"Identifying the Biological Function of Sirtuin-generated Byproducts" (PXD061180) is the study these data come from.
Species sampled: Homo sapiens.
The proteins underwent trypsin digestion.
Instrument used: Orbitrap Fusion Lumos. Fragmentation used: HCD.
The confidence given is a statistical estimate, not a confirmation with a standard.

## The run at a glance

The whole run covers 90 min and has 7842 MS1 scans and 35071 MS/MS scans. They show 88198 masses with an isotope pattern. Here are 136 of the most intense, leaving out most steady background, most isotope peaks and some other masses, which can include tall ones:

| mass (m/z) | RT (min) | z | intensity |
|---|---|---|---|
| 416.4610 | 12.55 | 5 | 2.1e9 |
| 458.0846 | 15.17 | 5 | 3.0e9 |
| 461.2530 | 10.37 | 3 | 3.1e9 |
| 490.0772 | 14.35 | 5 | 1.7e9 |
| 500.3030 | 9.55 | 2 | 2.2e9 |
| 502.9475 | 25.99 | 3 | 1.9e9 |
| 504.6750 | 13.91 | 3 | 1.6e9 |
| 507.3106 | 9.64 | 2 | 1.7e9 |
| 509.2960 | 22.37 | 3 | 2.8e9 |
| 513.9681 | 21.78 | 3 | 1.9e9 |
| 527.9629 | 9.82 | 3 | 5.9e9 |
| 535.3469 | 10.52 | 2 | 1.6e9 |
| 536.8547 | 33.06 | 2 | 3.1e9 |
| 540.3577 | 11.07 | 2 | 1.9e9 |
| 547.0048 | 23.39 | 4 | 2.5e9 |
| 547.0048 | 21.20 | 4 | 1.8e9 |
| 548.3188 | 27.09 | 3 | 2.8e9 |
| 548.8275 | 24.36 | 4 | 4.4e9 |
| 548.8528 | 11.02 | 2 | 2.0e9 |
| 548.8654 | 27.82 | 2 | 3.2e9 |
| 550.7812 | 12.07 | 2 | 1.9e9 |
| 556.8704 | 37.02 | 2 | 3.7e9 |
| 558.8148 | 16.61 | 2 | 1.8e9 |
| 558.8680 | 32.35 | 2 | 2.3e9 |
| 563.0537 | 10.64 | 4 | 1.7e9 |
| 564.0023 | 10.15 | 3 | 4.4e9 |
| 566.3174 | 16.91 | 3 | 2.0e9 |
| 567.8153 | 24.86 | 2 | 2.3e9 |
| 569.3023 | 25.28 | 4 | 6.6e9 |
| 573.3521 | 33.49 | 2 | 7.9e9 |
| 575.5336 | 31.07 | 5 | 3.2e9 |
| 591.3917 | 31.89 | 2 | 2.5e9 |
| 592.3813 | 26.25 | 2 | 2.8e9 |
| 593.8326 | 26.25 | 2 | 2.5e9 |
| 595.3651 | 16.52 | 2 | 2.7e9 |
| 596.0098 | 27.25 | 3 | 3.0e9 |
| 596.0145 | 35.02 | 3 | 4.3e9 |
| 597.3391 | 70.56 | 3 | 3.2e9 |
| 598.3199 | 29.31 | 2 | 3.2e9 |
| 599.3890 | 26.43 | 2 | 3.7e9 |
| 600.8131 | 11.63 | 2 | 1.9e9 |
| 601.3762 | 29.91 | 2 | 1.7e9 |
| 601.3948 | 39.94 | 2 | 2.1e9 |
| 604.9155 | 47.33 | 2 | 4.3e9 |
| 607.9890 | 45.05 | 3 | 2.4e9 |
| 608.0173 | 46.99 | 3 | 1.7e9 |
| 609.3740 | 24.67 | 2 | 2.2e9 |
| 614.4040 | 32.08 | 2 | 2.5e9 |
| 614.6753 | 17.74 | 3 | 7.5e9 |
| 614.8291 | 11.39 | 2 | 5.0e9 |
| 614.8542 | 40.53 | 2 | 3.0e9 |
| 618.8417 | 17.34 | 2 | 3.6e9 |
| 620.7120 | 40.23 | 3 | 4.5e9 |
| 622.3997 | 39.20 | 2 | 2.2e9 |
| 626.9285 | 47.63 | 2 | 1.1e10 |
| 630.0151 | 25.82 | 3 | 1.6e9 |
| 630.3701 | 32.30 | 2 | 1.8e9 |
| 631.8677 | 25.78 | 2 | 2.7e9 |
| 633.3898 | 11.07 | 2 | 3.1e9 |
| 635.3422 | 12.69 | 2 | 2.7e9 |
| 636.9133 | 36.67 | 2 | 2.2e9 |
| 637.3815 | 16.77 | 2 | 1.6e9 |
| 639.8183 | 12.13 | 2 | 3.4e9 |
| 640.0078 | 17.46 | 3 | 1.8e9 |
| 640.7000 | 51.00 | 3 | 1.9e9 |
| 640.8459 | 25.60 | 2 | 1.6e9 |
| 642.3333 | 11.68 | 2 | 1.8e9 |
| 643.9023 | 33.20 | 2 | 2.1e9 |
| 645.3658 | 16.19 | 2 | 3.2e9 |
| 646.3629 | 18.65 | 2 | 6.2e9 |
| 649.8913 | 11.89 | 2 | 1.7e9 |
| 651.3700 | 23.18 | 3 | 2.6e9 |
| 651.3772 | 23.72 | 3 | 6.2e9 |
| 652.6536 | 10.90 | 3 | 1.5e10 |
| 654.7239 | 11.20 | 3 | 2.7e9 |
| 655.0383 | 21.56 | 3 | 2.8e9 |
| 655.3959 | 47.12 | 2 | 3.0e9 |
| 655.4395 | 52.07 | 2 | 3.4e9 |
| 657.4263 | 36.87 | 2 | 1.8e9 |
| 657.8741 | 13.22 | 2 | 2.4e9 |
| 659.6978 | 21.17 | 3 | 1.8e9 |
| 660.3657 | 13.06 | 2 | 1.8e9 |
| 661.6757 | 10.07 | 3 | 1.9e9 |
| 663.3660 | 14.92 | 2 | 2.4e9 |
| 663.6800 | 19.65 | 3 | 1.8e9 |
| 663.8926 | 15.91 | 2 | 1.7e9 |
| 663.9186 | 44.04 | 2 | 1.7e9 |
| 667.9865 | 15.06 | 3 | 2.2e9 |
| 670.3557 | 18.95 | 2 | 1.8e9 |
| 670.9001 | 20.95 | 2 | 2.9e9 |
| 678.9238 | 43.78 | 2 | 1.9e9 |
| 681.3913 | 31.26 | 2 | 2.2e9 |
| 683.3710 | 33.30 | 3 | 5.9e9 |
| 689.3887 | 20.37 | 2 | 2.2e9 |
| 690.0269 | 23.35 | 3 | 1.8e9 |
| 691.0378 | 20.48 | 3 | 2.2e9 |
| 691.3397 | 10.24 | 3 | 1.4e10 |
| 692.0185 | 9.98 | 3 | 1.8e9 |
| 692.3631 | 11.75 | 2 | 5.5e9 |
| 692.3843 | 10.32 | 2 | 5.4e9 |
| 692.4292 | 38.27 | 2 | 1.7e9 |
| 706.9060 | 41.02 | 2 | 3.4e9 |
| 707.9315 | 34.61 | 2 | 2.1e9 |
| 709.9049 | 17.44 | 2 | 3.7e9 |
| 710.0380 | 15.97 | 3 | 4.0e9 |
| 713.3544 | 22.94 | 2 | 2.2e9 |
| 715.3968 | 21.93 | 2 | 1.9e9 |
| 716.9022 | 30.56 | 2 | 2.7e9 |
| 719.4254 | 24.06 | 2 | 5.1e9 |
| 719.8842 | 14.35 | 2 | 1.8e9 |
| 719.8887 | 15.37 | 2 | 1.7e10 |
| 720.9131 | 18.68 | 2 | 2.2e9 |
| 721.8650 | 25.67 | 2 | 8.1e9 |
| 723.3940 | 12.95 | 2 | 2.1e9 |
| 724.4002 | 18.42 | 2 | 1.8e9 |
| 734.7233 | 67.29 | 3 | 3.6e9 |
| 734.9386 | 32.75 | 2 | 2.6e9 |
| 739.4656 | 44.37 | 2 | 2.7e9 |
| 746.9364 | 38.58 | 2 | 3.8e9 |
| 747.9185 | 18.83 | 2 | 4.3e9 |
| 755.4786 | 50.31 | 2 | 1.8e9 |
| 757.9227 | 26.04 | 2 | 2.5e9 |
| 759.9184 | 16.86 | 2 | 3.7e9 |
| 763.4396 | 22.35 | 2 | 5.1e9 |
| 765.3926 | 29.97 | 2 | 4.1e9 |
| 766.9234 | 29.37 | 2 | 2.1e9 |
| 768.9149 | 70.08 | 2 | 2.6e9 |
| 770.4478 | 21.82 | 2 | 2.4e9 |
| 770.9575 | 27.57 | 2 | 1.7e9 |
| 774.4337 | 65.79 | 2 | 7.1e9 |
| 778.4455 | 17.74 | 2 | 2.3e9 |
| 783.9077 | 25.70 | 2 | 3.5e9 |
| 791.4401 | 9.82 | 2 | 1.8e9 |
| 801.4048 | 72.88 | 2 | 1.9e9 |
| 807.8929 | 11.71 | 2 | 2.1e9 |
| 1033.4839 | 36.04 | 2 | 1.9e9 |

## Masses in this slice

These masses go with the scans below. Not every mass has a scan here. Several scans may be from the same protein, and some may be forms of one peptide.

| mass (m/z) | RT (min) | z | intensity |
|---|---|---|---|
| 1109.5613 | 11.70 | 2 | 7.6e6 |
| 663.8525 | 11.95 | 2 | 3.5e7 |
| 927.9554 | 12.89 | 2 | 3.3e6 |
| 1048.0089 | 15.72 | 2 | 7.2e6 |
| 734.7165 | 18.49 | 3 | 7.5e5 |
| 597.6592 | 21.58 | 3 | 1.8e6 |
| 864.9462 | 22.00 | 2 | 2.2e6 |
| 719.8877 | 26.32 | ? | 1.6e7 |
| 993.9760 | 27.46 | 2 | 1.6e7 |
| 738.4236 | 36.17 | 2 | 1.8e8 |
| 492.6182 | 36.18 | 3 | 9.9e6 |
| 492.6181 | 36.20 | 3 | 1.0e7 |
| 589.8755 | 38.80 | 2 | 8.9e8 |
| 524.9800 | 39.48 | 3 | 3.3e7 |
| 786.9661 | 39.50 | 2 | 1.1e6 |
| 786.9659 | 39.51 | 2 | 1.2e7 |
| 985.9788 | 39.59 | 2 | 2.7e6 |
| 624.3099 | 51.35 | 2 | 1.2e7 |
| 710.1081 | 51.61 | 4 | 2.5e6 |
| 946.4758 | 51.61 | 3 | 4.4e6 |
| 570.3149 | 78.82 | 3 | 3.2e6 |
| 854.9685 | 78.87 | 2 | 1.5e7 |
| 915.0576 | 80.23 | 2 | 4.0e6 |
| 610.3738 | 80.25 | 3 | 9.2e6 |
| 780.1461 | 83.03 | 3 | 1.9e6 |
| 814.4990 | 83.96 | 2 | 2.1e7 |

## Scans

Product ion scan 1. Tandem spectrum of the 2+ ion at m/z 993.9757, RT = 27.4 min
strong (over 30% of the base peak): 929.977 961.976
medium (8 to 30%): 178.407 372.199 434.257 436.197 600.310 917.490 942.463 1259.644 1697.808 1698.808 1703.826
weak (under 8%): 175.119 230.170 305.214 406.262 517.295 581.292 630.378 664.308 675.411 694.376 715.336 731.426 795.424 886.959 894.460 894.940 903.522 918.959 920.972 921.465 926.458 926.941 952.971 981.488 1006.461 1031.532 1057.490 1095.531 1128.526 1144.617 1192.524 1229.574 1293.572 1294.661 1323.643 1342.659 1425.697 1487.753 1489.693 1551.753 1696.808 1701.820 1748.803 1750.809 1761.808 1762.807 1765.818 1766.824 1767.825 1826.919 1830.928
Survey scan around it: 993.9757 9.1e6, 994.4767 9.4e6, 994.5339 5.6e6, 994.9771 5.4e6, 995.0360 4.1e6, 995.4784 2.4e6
Peptide matches:
* (tmtpro)-EM(ox)LTADNLDIDNM(ox)R: 0.90
Source protein: Pseudouridylate synthase 7 homolog (PUS7, Q96PZ0)
Fragment assignments:
* 175.12 = y(1)
* 305.21 = whole tag
* 372.20 = y(3)-CH4SO
* 406.26 = a(1)
* 434.26 = b(1)
* 436.20 = y(3)
* 517.30 = b(2)-CH4SO
* 581.29 = b(2)
* 600.31 = y(5)-CH4SO
* 630.38 = b(3)-CH4SO
* 664.31 = y(5)
* 694.38 = b(3)
* 715.34 = y(6)-CH4SO
* 731.43 = b(4)-CH4SO
* 795.42 = b(4)
* 917.49 = b(6)-CH4SO
* 942.46 = y(8)-CH4SO
* 961.98 = p-CH4SO^2+
* 981.49 = b(6)
* 1006.46 = y(8)
* 1031.53 = b(7)-CH4SO
* 1057.49 = y(9)-CH4SO
* 1095.53 = b(7)
* 1128.53 = y(10)-CH4SO
* 1144.62 = b(8)-CH4SO
* 1192.52 = y(10)
* 1229.57 = y(11)-CH4SO
* 1259.64 = b(9)-CH4SO
* 1293.57 = y(11)
* 1323.64 = b(9)
* 1342.66 = y(12)-CH4SO
* 1487.75 = b(11)-CH4SO
* 1489.69 = y(13)-CH4SO
* 1551.75 = b(11)

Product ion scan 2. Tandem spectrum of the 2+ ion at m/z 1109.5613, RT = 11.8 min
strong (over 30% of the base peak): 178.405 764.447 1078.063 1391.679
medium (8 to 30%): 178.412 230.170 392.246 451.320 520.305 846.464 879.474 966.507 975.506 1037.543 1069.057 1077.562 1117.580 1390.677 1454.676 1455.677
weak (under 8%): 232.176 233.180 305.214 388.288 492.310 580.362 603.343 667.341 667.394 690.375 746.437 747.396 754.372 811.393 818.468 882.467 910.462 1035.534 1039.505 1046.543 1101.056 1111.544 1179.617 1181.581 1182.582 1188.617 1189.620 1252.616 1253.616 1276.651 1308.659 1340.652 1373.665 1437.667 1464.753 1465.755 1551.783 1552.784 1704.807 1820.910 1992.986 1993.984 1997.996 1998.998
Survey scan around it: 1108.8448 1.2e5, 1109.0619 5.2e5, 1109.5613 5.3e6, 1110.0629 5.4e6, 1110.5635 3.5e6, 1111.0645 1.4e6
Peptide matches:
* (tmtpro)-SQM(ox)SGVEAAASDPSEK(tmtpro): 0.99
Source protein: FK506-binding protein 15 (FKBP15, Q5T1M5)
Fragment assignments:
* 305.21 = whole tag
* 392.25 = b(1)
* 451.32 = y(1)
* 492.31 = a(2)
* 520.31 = b(2)
* 580.36 = y(2)
* 603.34 = b(3)-CH4SO
* 667.34 = b(3)
* 667.39 = y(3)
* 690.38 = b(4)-CH4SO
* 746.44 = y(4)-H2O
* 747.40 = b(5)-CH4SO
* 754.37 = b(4)
* 764.45 = y(4)
* 811.39 = b(5)
* 846.46 = b(6)-CH4SO
* 879.47 = y(5)
* 882.47 = a(6)
* 910.46 = b(6)
* 966.51 = y(6)
* 975.51 = b(7)-CH4SO
* 1037.54 = y(7)
* 1039.51 = b(7)
* 1046.54 = b(8)-CH4SO
* 1077.56 = p-CH4SO^2+
* 1101.06 = p-NH3^2+
* 1117.58 = b(9)-CH4SO
* 1179.62 = y(9)
* 1181.58 = b(9)
* 1182.58 = b(9) iso1
* 1188.62 = b(10)-CH4SO
* 1189.62 = b(10)-CH4SO iso1
* 1252.62 = b(10)
* 1253.62 = b(10) iso1
* 1308.66 = y(10)
* 1390.68 = b(12)-CH4SO
* 1391.68 = b(12)-CH4SO iso1
* 1454.68 = b(12)
* 1455.68 = b(12) iso1
* 1464.75 = y(12)
* 1465.76 = y(12) iso1
* 1551.78 = y(13)
* 1552.78 = y(13) iso1

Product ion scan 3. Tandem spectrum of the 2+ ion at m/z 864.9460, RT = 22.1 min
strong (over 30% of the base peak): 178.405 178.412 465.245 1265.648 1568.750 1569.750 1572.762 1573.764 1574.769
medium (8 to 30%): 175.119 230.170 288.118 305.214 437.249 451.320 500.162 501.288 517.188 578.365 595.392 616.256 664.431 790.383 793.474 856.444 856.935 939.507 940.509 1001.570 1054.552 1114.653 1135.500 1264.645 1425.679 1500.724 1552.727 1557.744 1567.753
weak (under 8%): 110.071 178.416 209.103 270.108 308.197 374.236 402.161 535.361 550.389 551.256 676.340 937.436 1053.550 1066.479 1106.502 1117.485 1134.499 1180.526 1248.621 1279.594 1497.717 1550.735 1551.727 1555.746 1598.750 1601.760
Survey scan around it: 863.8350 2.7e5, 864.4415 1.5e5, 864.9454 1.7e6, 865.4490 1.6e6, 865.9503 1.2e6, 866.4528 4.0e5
Peptide matches:
* (tmtpro)-C(cam)PNNPSC(cam)PPLLR: 0.90
Source protein: E3 ubiquitin-protein ligase TRAF7 (TRAF7, Q6Q0C0)
Fragment assignments:
* 175.12 = y(1)
* 305.21 = whole tag
* 437.25 = a(1)
* 465.25 = b(1)
* 578.37 = y(5)-NH3
* 595.39 = y(5)
* 676.34 = b(3)
* 790.38 = b(4)
* 939.51 = y(8)
* 1053.55 = y(9)
* 1106.50 = a(7)
* 1134.50 = b(7)
* 1135.50 = b(7) iso1
* 1264.65 = y(11)

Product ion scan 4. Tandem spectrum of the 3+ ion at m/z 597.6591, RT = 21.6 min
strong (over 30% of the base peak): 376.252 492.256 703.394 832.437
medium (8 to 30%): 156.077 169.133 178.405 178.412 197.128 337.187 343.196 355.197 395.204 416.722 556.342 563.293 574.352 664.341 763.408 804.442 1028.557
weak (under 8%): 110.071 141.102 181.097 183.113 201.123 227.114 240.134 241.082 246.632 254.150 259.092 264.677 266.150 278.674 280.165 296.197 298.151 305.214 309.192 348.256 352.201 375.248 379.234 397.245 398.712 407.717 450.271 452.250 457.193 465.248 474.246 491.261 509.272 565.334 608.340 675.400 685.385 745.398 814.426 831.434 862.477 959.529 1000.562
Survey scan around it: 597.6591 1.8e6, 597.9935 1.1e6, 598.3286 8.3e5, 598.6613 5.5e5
Peptide matches:
* (tmtpro)-APTEEPVVTAPPAAH: 0.99
Source protein: Angiomotin-like protein 2 (AMOTL2, Q9Y2J4)
Fragment assignments:
* 110.07 = immonium H
* 156.08 = y(1)
* 169.13 = PV-CO internal
* 183.11 = VT-H2O internal
* 197.13 = PV internal
* 201.12 = VT internal
* 227.11 = y(2)
* 240.13 = PAA internal
* 241.08 = EE-H2O internal
* 246.63 = y(5)^2+
* 259.09 = EE internal
* 266.15 = APP internal
* 296.20 = PVV internal
* 298.15 = y(3)
* 305.21 = whole tag
* 337.19 = APPA internal
* 348.26 = a(1)
* 376.25 = b(1)
* 395.20 = y(4)
* 397.25 = PVVT internal
* 457.19 = PTEE internal
* 492.26 = y(5)
* 556.34 = b(3)-H2O
* 563.29 = y(6)
* 565.33 = PVVTAP internal
* 574.35 = b(3)
* 664.34 = y(7)
* 675.40 = a(4)
* 685.39 = b(4)-H2O
* 703.39 = b(4)
* 745.40 = y(8)-H2O
* 763.41 = y(8)
* 804.44 = a(5)
* 814.43 = b(5)-H2O
* 832.44 = b(5)
* 862.48 = y(9)
* 959.53 = y(10)
* 1000.56 = a(7)
* 1028.56 = b(7)

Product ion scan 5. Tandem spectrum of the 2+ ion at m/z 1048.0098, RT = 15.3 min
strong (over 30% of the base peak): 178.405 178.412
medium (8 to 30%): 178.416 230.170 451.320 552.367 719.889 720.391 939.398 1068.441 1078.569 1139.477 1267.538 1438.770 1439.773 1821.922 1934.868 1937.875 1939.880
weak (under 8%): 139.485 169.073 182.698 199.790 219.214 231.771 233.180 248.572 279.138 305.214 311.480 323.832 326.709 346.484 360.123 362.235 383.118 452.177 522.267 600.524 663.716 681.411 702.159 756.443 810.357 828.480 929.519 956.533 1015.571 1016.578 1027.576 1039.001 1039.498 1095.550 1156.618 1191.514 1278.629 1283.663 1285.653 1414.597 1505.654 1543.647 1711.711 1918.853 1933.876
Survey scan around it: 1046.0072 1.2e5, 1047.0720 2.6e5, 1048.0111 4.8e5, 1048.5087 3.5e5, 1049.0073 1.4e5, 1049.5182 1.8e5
Peptide matches:
* (tmtpro)-GC(cam)C(cam)QEEAQFETK(tmtpro): 0.99
Source protein: Selenoprotein F (SELENOF, O60613)
Fragment assignments:
* 305.21 = whole tag
* 362.24 = b(1)
* 451.32 = y(1)
* 522.27 = b(2)
* 552.37 = y(2)
* 681.41 = y(3)
* 810.36 = b(4)
* 828.48 = y(4)
* 939.40 = b(5)
* 956.53 = y(5)
* 1027.58 = y(6)
* 1039.00 = p-H2O^2+
* 1039.50 = p-NH3^2+
* 1068.44 = b(6)
* 1139.48 = b(7)
* 1156.62 = y(7)
* 1267.54 = b(8)
* 1285.65 = y(8)
* 1414.60 = b(9)
* 1543.65 = b(10)

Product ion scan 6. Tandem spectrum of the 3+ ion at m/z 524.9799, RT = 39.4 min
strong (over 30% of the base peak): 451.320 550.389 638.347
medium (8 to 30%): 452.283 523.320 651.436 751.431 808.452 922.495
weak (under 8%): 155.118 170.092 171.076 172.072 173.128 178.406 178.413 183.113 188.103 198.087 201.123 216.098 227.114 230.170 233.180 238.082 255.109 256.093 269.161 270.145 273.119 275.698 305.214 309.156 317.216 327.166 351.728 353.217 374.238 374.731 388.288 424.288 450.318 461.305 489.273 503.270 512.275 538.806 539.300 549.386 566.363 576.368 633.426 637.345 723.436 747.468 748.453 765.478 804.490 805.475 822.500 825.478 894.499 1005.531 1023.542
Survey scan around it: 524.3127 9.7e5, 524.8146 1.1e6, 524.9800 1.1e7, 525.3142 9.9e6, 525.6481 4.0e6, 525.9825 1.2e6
Peptide matches:
* (tmtpro)-FADIGNTVK(tmtpro): 0.99
Source protein: Uridine 5'-monophosphate synthase (UMPS, P11172)
Fragment assignments:
* 172.07 = GN internal
* 173.13 = TV-CO internal
* 183.11 = TV-H2O internal
* 188.10 = NT-CO internal
* 198.09 = NT-H2O internal
* 201.12 = TV internal
* 216.10 = NT internal
* 255.11 = GNT-H2O internal
* 273.12 = GNT internal
* 275.70 = y(2)^2+
* 305.21 = whole tag
* 317.22 = y(3)-H2O^2+
* 374.24 = y(4)-H2O^2+
* 374.73 = y(4)-NH3^2+
* 424.29 = a(1)
* 451.32 = y(1)
* 452.28 = b(1)
* 523.32 = b(2)
* 550.39 = y(2)
* 633.43 = y(3)-H2O
* 638.35 = b(3)
* 651.44 = y(3)
* 723.44 = a(4)
* 747.47 = y(4)-H2O
* 748.45 = y(4)-NH3
* 751.43 = b(4)
* 765.48 = y(4)
* 804.49 = y(5)-H2O
* 805.48 = y(5)-NH3
* 808.45 = b(5)
* 822.50 = y(5)
* 894.50 = a(6)
* 922.50 = b(6)
* 1005.53 = b(7)-H2O
* 1023.54 = b(7)

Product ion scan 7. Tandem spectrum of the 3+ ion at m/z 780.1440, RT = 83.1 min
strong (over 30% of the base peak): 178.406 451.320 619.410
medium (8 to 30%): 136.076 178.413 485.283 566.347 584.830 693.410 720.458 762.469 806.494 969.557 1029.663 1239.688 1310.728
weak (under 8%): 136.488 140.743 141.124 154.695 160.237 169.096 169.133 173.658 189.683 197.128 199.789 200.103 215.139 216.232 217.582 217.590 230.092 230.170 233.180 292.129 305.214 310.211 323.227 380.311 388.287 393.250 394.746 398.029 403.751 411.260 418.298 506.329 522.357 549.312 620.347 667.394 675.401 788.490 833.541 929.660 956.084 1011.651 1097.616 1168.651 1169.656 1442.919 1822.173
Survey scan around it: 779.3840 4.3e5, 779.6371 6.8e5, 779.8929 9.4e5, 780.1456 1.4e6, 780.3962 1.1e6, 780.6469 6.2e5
Peptide matches: unidentified
Part of the spectrum fits: (tmtpro)-ISSTLYQAAAPVLTPAK(tmtpro)/3 at m/z 780.47, with y(1) 451.32, y(2) 522.36, y(3) 619.41, b(4) 693.41, y(4) 720.46, b(5) 806.49, y(5) 833.54, b(6) 969.56, y(7) 1029.66, b(7) 1097.62, b(8) 1168.65, b(9) 1239.69, b(10) 1310.73

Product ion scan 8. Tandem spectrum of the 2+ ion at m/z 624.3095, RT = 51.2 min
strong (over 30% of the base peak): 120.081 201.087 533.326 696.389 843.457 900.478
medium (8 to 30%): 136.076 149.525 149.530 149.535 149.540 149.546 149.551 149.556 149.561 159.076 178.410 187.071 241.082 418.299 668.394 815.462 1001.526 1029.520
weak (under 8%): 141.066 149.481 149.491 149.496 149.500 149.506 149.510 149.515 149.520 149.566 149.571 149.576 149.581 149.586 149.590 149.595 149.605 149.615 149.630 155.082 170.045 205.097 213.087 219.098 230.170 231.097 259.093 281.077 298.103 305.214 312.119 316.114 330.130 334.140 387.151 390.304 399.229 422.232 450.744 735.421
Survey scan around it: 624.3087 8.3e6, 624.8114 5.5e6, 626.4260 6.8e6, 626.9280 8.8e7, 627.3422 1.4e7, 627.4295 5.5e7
Peptide matches:
* (tmtpro)-LDYFGEEA: 0.99
Source protein: Asparagine--tRNA ligase, cytoplasmic (NARS1, O43776)
Fragment assignments:
* 120.08 = immonium F
* 136.08 = immonium Y
* 159.08 = GE-CO internal
* 187.07 = GE internal
* 201.09 = y(2)-H2O
* 205.10 = FG internal
* 219.10 = y(2)
* 231.10 = EE-CO internal
* 241.08 = EE-H2O internal
* 259.09 = EE internal
* 298.10 = GEE-H2O internal
* 305.21 = whole tag
* 316.11 = GEE internal
* 330.13 = y(3)-H2O
* 334.14 = FGE internal
* 387.15 = y(4)-H2O
* 390.30 = a(1)
* 418.30 = b(1)
* 533.33 = b(2)
* 668.39 = a(3)
* 696.39 = b(3)
* 815.46 = a(4)
* 843.46 = b(4)
* 900.48 = b(5)
* 1001.53 = a(6)
* 1029.52 = b(6)

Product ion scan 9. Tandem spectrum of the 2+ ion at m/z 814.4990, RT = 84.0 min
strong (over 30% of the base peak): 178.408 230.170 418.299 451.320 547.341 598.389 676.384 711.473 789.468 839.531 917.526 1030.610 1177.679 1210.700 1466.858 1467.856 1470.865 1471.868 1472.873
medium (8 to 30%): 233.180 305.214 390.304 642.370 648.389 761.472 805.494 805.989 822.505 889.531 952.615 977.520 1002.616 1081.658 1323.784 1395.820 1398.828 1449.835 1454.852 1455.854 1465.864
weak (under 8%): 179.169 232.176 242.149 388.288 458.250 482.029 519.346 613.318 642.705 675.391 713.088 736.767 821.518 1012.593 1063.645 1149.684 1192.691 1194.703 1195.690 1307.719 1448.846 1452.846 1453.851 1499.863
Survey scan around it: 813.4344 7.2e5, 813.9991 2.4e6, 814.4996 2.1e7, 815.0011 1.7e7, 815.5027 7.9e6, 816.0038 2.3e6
Peptide matches:
* (tmtpro)-LEELQLFK(tmtpro): 0.90
* (tmtpro)-LEELQIFK(tmtpro): 0.10
Source protein: Pseudouridylate synthase 7 homolog (PUS7, Q96PZ0) (or a close relative)
Fragment assignments under the best match:
* 242.15 = LQ internal
* 305.21 = whole tag
* 390.30 = a(1)
* 418.30 = b(1)
* 451.32 = y(1)
* 519.35 = a(2)
* 547.34 = b(2)
* 598.39 = y(2)
* 648.39 = a(3)
* 676.38 = b(3)
* 711.47 = y(3)
* 761.47 = a(4)
* 789.47 = b(4)
* 805.49 = p-H2O^2+
* 805.99 = p-NH3^2+
* 821.52 = y(4)-H2O
* 822.51 = y(4)-NH3
* 839.53 = y(4)
* 889.53 = a(5)
* 917.53 = b(5)
* 952.62 = y(5)
* 1002.62 = a(6)
* 1012.59 = b(6)-H2O
* 1030.61 = b(6)
* 1063.65 = y(6)-H2O
* 1081.66 = y(6)
* 1149.68 = a(7)
* 1177.68 = b(7)
* 1192.69 = y(7)-H2O
* 1210.70 = y(7)

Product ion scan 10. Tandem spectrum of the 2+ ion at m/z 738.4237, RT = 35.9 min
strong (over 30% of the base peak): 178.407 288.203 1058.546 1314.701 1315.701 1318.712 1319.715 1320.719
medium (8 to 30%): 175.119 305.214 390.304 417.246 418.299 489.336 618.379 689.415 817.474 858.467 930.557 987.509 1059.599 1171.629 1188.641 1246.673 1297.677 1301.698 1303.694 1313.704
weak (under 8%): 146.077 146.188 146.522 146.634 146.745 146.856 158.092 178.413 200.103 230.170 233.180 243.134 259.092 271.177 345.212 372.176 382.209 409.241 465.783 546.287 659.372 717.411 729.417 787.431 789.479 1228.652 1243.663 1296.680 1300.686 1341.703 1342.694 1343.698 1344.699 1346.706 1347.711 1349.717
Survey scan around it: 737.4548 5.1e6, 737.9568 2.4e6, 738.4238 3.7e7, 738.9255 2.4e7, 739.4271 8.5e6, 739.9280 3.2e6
Peptide matches:
* (tmtpro)-LAEAQIEELR: 0.99
Source protein: Diablo IAP-binding mitochondrial protein (DIABLO, Q9NR28)
Fragment assignments:
* 158.09 = y(1)-NH3
* 175.12 = y(1)
* 271.18 = y(2)-NH3
* 288.20 = y(2)
* 305.21 = whole tag
* 372.18 = IEE internal
* 390.30 = a(1)
* 417.25 = y(3)
* 418.30 = b(1)
* 489.34 = b(2)
* 546.29 = y(4)
* 618.38 = b(3)
* 659.37 = y(5)
* 689.42 = b(4)
* 729.42 = p-H2O^2+
* 787.43 = y(6)
* 789.48 = a(5)
* 817.47 = b(5)
* 858.47 = y(7)
* 930.56 = b(6)
* 987.51 = y(8)
* 1058.55 = y(9)
* 1059.60 = b(7)
* 1188.64 = b(8)

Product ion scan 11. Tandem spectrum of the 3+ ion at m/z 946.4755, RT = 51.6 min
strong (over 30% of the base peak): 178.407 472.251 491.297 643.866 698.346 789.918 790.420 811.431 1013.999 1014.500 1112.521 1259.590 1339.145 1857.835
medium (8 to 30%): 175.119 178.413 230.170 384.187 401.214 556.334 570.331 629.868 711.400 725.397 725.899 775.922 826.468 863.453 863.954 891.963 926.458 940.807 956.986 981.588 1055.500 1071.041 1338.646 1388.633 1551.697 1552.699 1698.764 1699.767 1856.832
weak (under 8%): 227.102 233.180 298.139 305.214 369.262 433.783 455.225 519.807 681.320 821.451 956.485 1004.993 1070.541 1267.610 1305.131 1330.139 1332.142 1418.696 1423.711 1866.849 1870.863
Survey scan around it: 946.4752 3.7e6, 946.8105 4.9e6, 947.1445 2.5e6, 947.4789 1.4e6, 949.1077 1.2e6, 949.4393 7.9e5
Peptide matches:
* (tmtpro)-K(tmtpro)EDGTFYEFGEDIPEAPER: 0.99
Source protein: Asparagine--tRNA ligase, cytoplasmic (NARS1, O43776)
Fragment assignments:
* 175.12 = y(1)
* 227.10 = PE internal
* 298.14 = PEA internal
* 305.21 = whole tag
* 369.26 = b(1)^2+
* 384.19 = y(3)-NH3
* 401.21 = y(3)
* 433.78 = b(2)^2+
* 455.23 = y(4)-NH3
* 472.25 = y(4)
* 491.30 = b(3)^2+
* 519.81 = b(4)^2+
* 570.33 = b(5)^2+
* 643.87 = b(6)^2+
* 681.32 = y(6)-NH3
* 698.35 = y(6)
* 725.40 = b(7)^2+
* 725.90 = b(7)^2+ iso1
* 789.92 = b(8)^2+
* 790.42 = b(8)^2+ iso1
* 811.43 = y(7)
* 863.45 = b(9)^2+
* 863.95 = b(9)^2+ iso1
* 891.96 = b(10)^2+
* 926.46 = y(8)
* 940.81 = p-NH3^3+
* 956.49 = b(11)^2+
* 956.99 = b(11)^2+ iso1
* 981.59 = b(3)
* 1004.99 = b(12)-H2O^2+
* 1014.00 = b(12)^2+
* 1014.50 = b(12)^2+ iso1
* 1055.50 = y(9)
* 1070.54 = b(13)^2+
* 1071.04 = b(13)^2+ iso1
* 1112.52 = y(10)
* 1259.59 = y(11)
* 1332.14 = b(18)^2+
* 1388.63 = y(12)
* 1551.70 = y(13)
* 1552.70 = y(13) iso1
* 1698.76 = y(14)
* 1699.77 = y(14) iso1
* 1856.83 = y(16)
* 1857.84 = y(16) iso1

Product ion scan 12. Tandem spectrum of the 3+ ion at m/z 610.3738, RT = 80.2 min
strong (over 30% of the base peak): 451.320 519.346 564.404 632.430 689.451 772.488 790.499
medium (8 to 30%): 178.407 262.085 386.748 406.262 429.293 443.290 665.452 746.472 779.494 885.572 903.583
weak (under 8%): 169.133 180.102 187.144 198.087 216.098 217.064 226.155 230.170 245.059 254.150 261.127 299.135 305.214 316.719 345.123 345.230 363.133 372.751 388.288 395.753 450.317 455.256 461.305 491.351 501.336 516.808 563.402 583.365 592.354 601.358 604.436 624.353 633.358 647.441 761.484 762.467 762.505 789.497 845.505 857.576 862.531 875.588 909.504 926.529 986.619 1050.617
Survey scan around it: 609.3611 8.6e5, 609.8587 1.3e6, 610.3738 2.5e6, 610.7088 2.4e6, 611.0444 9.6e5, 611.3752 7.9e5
Peptide matches:
* (tmtpro)-TILGTIM(ox)NTIK(tmtpro): 0.99
Source protein: FK506-binding protein 15 (FKBP15, Q5T1M5)
Fragment assignments:
* 198.09 = NT-H2O internal
* 216.10 = NT internal
* 261.13 = IM(ox) internal
* 262.09 = M(ox)N internal
* 305.21 = whole tag
* 345.12 = M(ox)NT-H2O internal
* 363.13 = M(ox)NT internal
* 406.26 = b(1)
* 451.32 = y(1)
* 455.26 = y(5)-NH3^2+
* 491.35 = a(2)
* 501.34 = b(2)-H2O
* 519.35 = b(2)
* 564.40 = y(2)
* 604.44 = a(3)
* 632.43 = b(3)
* 647.44 = y(3)-H2O
* 665.45 = y(3)
* 689.45 = b(4)
* 761.48 = y(4)-H2O
* 762.47 = y(4)-NH3
* 762.51 = a(5)
* 772.49 = b(5)-H2O
* 779.49 = y(4)
* 790.50 = b(5)
* 862.53 = y(5)-CH4SO
* 875.59 = a(6)
* 885.57 = b(6)-H2O
* 903.58 = b(6)
* 909.50 = y(5)-NH3
* 926.53 = y(5)
* 986.62 = b(7)-CH4SO
* 1050.62 = b(7)

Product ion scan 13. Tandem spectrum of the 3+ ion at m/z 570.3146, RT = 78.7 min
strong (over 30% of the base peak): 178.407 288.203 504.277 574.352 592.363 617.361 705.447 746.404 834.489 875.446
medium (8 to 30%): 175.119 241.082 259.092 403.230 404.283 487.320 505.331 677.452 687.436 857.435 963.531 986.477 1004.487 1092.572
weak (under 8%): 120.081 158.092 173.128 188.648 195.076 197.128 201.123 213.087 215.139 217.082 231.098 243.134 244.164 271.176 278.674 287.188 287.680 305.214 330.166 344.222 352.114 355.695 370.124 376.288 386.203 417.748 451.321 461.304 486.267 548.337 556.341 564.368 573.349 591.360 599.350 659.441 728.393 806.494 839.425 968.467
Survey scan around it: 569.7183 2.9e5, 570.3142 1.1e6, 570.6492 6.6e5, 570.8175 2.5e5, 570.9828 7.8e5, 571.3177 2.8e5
Peptide matches:
* (tmtpro)-VTSLEEELTDLR: 0.99
Source protein: FK506-binding protein 15 (FKBP15, Q5T1M5)
Fragment assignments:
* 158.09 = y(1)-NH3
* 173.13 = SL-CO internal
* 175.12 = y(1)
* 197.13 = LT-H2O internal
* 201.12 = SL internal
* 215.14 = LT internal
* 217.08 = TD internal
* 231.10 = EE-CO internal
* 241.08 = EE-H2O internal
* 243.13 = LE internal
* 259.09 = EE internal
* 271.18 = y(2)-NH3
* 288.20 = y(2)
* 305.21 = whole tag
* 330.17 = SLE internal
* 376.29 = a(1)
* 386.20 = y(3)-NH3
* 403.23 = y(3)
* 404.28 = b(1)
* 486.27 = y(4)-H2O
* 487.32 = b(2)-H2O
* 504.28 = y(4)
* 505.33 = b(2)
* 564.37 = a(3)
* 574.35 = b(3)-H2O
* 592.36 = b(3)
* 599.35 = y(5)-H2O
* 617.36 = y(5)
* 677.45 = a(4)
* 687.44 = b(4)-H2O
* 705.45 = b(4)
* 728.39 = y(6)-H2O
* 746.40 = y(6)
* 806.49 = a(5)
* 834.49 = b(5)
* 857.44 = y(7)-H2O
* 875.45 = y(7)
* 963.53 = b(6)
* 986.48 = y(8)-H2O
* 1004.49 = y(8)
* 1092.57 = b(7)

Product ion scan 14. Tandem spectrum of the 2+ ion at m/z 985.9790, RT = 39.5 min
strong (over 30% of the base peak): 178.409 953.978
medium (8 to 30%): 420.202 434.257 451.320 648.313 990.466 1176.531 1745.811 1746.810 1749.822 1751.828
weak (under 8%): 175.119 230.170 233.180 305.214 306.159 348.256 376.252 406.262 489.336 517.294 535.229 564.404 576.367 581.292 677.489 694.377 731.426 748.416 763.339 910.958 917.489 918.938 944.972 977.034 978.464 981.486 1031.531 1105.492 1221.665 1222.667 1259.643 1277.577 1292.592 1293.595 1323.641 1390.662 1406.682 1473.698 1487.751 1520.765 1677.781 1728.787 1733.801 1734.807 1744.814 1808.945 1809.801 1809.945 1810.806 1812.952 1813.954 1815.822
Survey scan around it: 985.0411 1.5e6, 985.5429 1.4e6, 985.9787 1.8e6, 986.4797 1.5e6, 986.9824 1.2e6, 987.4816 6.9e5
Against scan 1, the neutral mass is about 15.99 Da lighter. Recurring here: scan 1's b(1), b(2), b(3), b(6), b(9) and y(1). Shifted by that mass: that scan's y(3) to 420.20, y(5) to 648.31, y(8) to 990.47, y(10) to 1176.53, y(11) to 1277.58.
Peptide matches:
* (tmtpro)-EM(ox)LTADNLDIDNMR: 0.99
Source protein: Pseudouridylate synthase 7 homolog (PUS7, Q96PZ0)
Fragment assignments:
* 175.12 = y(1)
* 305.21 = whole tag
* 306.16 = y(2)
* 406.26 = a(1)
* 420.20 = y(3)
* 434.26 = b(1)
* 517.29 = b(2)-CH4SO
* 535.23 = y(4)
* 581.29 = b(2)
* 648.31 = y(5)
* 694.38 = b(3)
* 731.43 = b(4)-CH4SO
* 763.34 = y(6)
* 917.49 = b(6)-CH4SO
* 953.98 = p-CH4SO^2+
* 981.49 = b(6)
* 990.47 = y(8)
* 1031.53 = b(7)-CH4SO
* 1105.49 = y(9)
* 1176.53 = y(10)
* 1259.64 = b(9)-CH4SO
* 1277.58 = y(11)
* 1323.64 = b(9)
* 1390.66 = y(12)
* 1473.70 = y(13)-CH4SO
* 1487.75 = b(11)-CH4SO

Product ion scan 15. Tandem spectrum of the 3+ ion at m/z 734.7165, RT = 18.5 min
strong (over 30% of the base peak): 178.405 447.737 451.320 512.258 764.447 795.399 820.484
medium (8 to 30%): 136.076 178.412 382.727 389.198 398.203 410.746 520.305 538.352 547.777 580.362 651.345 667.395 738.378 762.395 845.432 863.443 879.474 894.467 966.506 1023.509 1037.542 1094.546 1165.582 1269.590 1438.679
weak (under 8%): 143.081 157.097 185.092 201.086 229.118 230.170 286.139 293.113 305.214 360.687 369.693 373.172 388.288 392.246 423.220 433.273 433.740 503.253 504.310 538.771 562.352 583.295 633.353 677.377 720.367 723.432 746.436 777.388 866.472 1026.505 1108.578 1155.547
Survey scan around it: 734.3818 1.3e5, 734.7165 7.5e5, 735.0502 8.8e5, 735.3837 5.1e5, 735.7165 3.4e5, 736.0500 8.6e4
Compared with scan 2, this peptide measures about 15.98 Da lighter. The peaks in common include that scan's b(2), y(1), y(2), y(3), y(4), y(5), y(6) and y(7). Moved by the same mass: scan 2's b(3) to 651.35, b(4) to 738.38, b(5) to 795.40, b(6) to 894.47, b(7) to 1023.51.
Peptide matches:
* (tmtpro)-SQMSGVEAAASDPSEK(tmtpro): 0.90
Source protein: FK506-binding protein 15 (FKBP15, Q5T1M5)
Fragment assignments:
* 143.08 = AA internal
* 157.10 = GV internal
* 185.09 = PS internal
* 201.09 = EA internal
* 229.12 = VE internal
* 286.14 = GVE internal
* 305.21 = whole tag
* 373.17 = SGVE internal
* 382.73 = y(4)^2+
* 392.25 = b(1)
* 451.32 = y(1)
* 520.31 = b(2)
* 562.35 = y(2)-H2O
* 580.36 = y(2)
* 651.35 = b(3)
* 667.40 = y(3)
* 720.37 = b(4)-H2O
* 738.38 = b(4)
* 746.44 = y(4)-H2O
* 764.45 = y(4)
* 777.39 = b(5)-H2O
* 795.40 = b(5)
* 866.47 = a(6)
* 879.47 = y(5)
* 894.47 = b(6)
* 966.51 = y(6)
* 1023.51 = b(7)
* 1037.54 = y(7)
* 1094.55 = b(8)
* 1108.58 = y(8)
* 1165.58 = b(9)
* 1438.68 = b(12)

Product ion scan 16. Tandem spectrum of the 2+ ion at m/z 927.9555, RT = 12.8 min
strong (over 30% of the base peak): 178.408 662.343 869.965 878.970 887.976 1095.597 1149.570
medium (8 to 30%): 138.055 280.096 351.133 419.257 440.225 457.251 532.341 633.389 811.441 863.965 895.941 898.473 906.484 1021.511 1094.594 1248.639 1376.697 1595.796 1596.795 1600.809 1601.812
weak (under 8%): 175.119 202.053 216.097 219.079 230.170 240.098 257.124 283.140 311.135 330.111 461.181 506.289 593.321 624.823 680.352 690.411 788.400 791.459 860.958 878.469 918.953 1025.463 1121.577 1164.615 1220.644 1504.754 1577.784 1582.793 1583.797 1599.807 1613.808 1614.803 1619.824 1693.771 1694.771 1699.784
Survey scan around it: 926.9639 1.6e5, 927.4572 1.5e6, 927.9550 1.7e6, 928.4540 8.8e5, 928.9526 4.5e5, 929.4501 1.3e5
Peptide matches:
* (tmtpro)-NITGTDDQVQQAM(ox)N: 0.90
Source protein: Pseudouridylate synthase 7 homolog (PUS7, Q96PZ0)
Fragment assignments:
* 216.10 = y(2)-CH4SO
* 280.10 = y(2)
* 351.13 = y(3)
* 419.26 = b(1)
* 461.18 = y(4)-H2O
* 532.34 = b(2)
* 633.39 = b(3)
* 690.41 = b(4)
* 791.46 = b(5)
* 895.94 = p-CH4SO^2+
* 906.48 = b(6)
* 1021.51 = b(7)
* 1121.58 = a(8)
* 1149.57 = b(8)
* 1220.64 = a(9)
* 1248.64 = b(9)
* 1376.70 = b(10)
* 1504.75 = b(11)

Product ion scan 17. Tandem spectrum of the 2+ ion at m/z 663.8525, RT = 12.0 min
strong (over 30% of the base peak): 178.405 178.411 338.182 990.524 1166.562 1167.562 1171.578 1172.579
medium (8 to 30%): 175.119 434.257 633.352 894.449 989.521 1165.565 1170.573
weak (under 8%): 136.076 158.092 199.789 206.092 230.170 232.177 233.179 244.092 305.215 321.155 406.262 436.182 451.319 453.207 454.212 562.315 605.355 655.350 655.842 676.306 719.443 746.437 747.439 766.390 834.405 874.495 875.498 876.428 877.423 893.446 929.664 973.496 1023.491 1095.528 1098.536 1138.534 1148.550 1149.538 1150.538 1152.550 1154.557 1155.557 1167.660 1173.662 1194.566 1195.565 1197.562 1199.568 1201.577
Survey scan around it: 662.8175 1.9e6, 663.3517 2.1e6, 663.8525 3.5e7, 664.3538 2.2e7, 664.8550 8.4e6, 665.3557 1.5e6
Peptide matches:
* (tmtpro)-EQALQDYR: 0.99
Source protein: Bridging integrator 3 (BIN3, Q9NQY0)
Fragment assignments:
* 136.08 = immonium Y
* 158.09 = y(1)-NH3
* 175.12 = y(1)
* 305.22 = whole tag
* 321.16 = y(2)-NH3
* 338.18 = y(2)
* 406.26 = a(1)
* 434.26 = b(1)
* 436.18 = y(3)-NH3
* 453.21 = y(3)
* 562.32 = b(2)
* 605.36 = a(3)
* 633.35 = b(3)
* 746.44 = b(4)
* 874.50 = b(5)
* 875.50 = b(5) iso1
* 876.43 = y(7)-NH3
* 893.45 = y(7)
* 989.52 = b(6)

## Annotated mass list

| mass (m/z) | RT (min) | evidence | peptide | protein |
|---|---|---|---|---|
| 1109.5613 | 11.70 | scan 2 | (tmtpro)-SQM(ox)SGVEAAASDPSEK(tmtpro) | FKBP15 |
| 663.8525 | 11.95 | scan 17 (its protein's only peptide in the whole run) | (tmtpro)-EQALQDYR | BIN3 (rests on one peptide) |
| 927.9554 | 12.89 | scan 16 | (tmtpro)-NITGTDDQVQQAM(ox)N | PUS7 |
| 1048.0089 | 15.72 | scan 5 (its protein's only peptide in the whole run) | (tmtpro)-GC(cam)C(cam)QEEAQFETK(tmtpro) | SELENOF (rests on one peptide) |
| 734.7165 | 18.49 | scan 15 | (tmtpro)-SQMSGVEAAASDPSEK(tmtpro) | FKBP15 |
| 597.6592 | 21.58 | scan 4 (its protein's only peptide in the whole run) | (tmtpro)-APTEEPVVTAPPAAH | AMOTL2 (rests on one peptide) |
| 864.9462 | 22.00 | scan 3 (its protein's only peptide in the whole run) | (tmtpro)-C(cam)PNNPSC(cam)PPLLR | TRAF7 (rests on one peptide) |
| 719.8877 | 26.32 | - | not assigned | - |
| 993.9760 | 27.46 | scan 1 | (tmtpro)-EM(ox)LTADNLDIDNM(ox)R | PUS7 |
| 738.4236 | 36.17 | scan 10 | (tmtpro)-LAEAQIEELR | DIABLO |
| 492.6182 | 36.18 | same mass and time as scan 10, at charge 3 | (tmtpro)-LAEAQIEELR | DIABLO |
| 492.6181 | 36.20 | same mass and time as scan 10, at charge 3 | (tmtpro)-LAEAQIEELR | DIABLO |
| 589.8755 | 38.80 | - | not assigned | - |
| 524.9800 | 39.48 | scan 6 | (tmtpro)-FADIGNTVK(tmtpro) | UMPS |
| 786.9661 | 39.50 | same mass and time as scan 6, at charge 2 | (tmtpro)-FADIGNTVK(tmtpro) | UMPS |
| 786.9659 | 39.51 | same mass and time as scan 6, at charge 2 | (tmtpro)-FADIGNTVK(tmtpro) | UMPS |
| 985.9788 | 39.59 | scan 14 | (tmtpro)-EM(ox)LTADNLDIDNMR | PUS7 |
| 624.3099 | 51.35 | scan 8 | (tmtpro)-LDYFGEEA | NARS1 |
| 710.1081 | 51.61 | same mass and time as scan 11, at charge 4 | (tmtpro)-K(tmtpro)EDGTFYEFGEDIPEAPER | NARS1 |
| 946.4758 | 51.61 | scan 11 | (tmtpro)-K(tmtpro)EDGTFYEFGEDIPEAPER | NARS1 |
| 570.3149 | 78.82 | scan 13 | (tmtpro)-VTSLEEELTDLR | FKBP15 |
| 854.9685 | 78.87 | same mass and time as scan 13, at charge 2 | (tmtpro)-VTSLEEELTDLR | FKBP15 |
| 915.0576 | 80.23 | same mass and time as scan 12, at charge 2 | (tmtpro)-TILGTIM(ox)NTIK(tmtpro) | FKBP15 |
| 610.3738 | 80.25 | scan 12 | (tmtpro)-TILGTIM(ox)NTIK(tmtpro) | FKBP15 |
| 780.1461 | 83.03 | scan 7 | not assigned | - |
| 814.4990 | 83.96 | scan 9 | (tmtpro)-LEELQLFK(tmtpro) | PUS7 (or a close relative) |

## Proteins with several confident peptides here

- Scans 1, 9, 14 and 16: 3 peptides of Pseudouridylate synthase 7 homolog (PUS7, Q96PZ0). These scans cover residues 179-186, 351-364 and 549-562 of its 661 residues. 1 of the peptides could also come from a close relative.
- Scans 2, 12, 13 and 15: 3 peptides of FK506-binding protein 15 (FKBP15, Q5T1M5). These scans cover residues 722-733, 871-886 and 912-922 of its 1219 residues.
- Scans 8 and 11: 2 peptides of Asparagine--tRNA ligase, cytoplasmic (NARS1, O43776). These scans cover residues 287-294 and 407-425 of its 548 residues.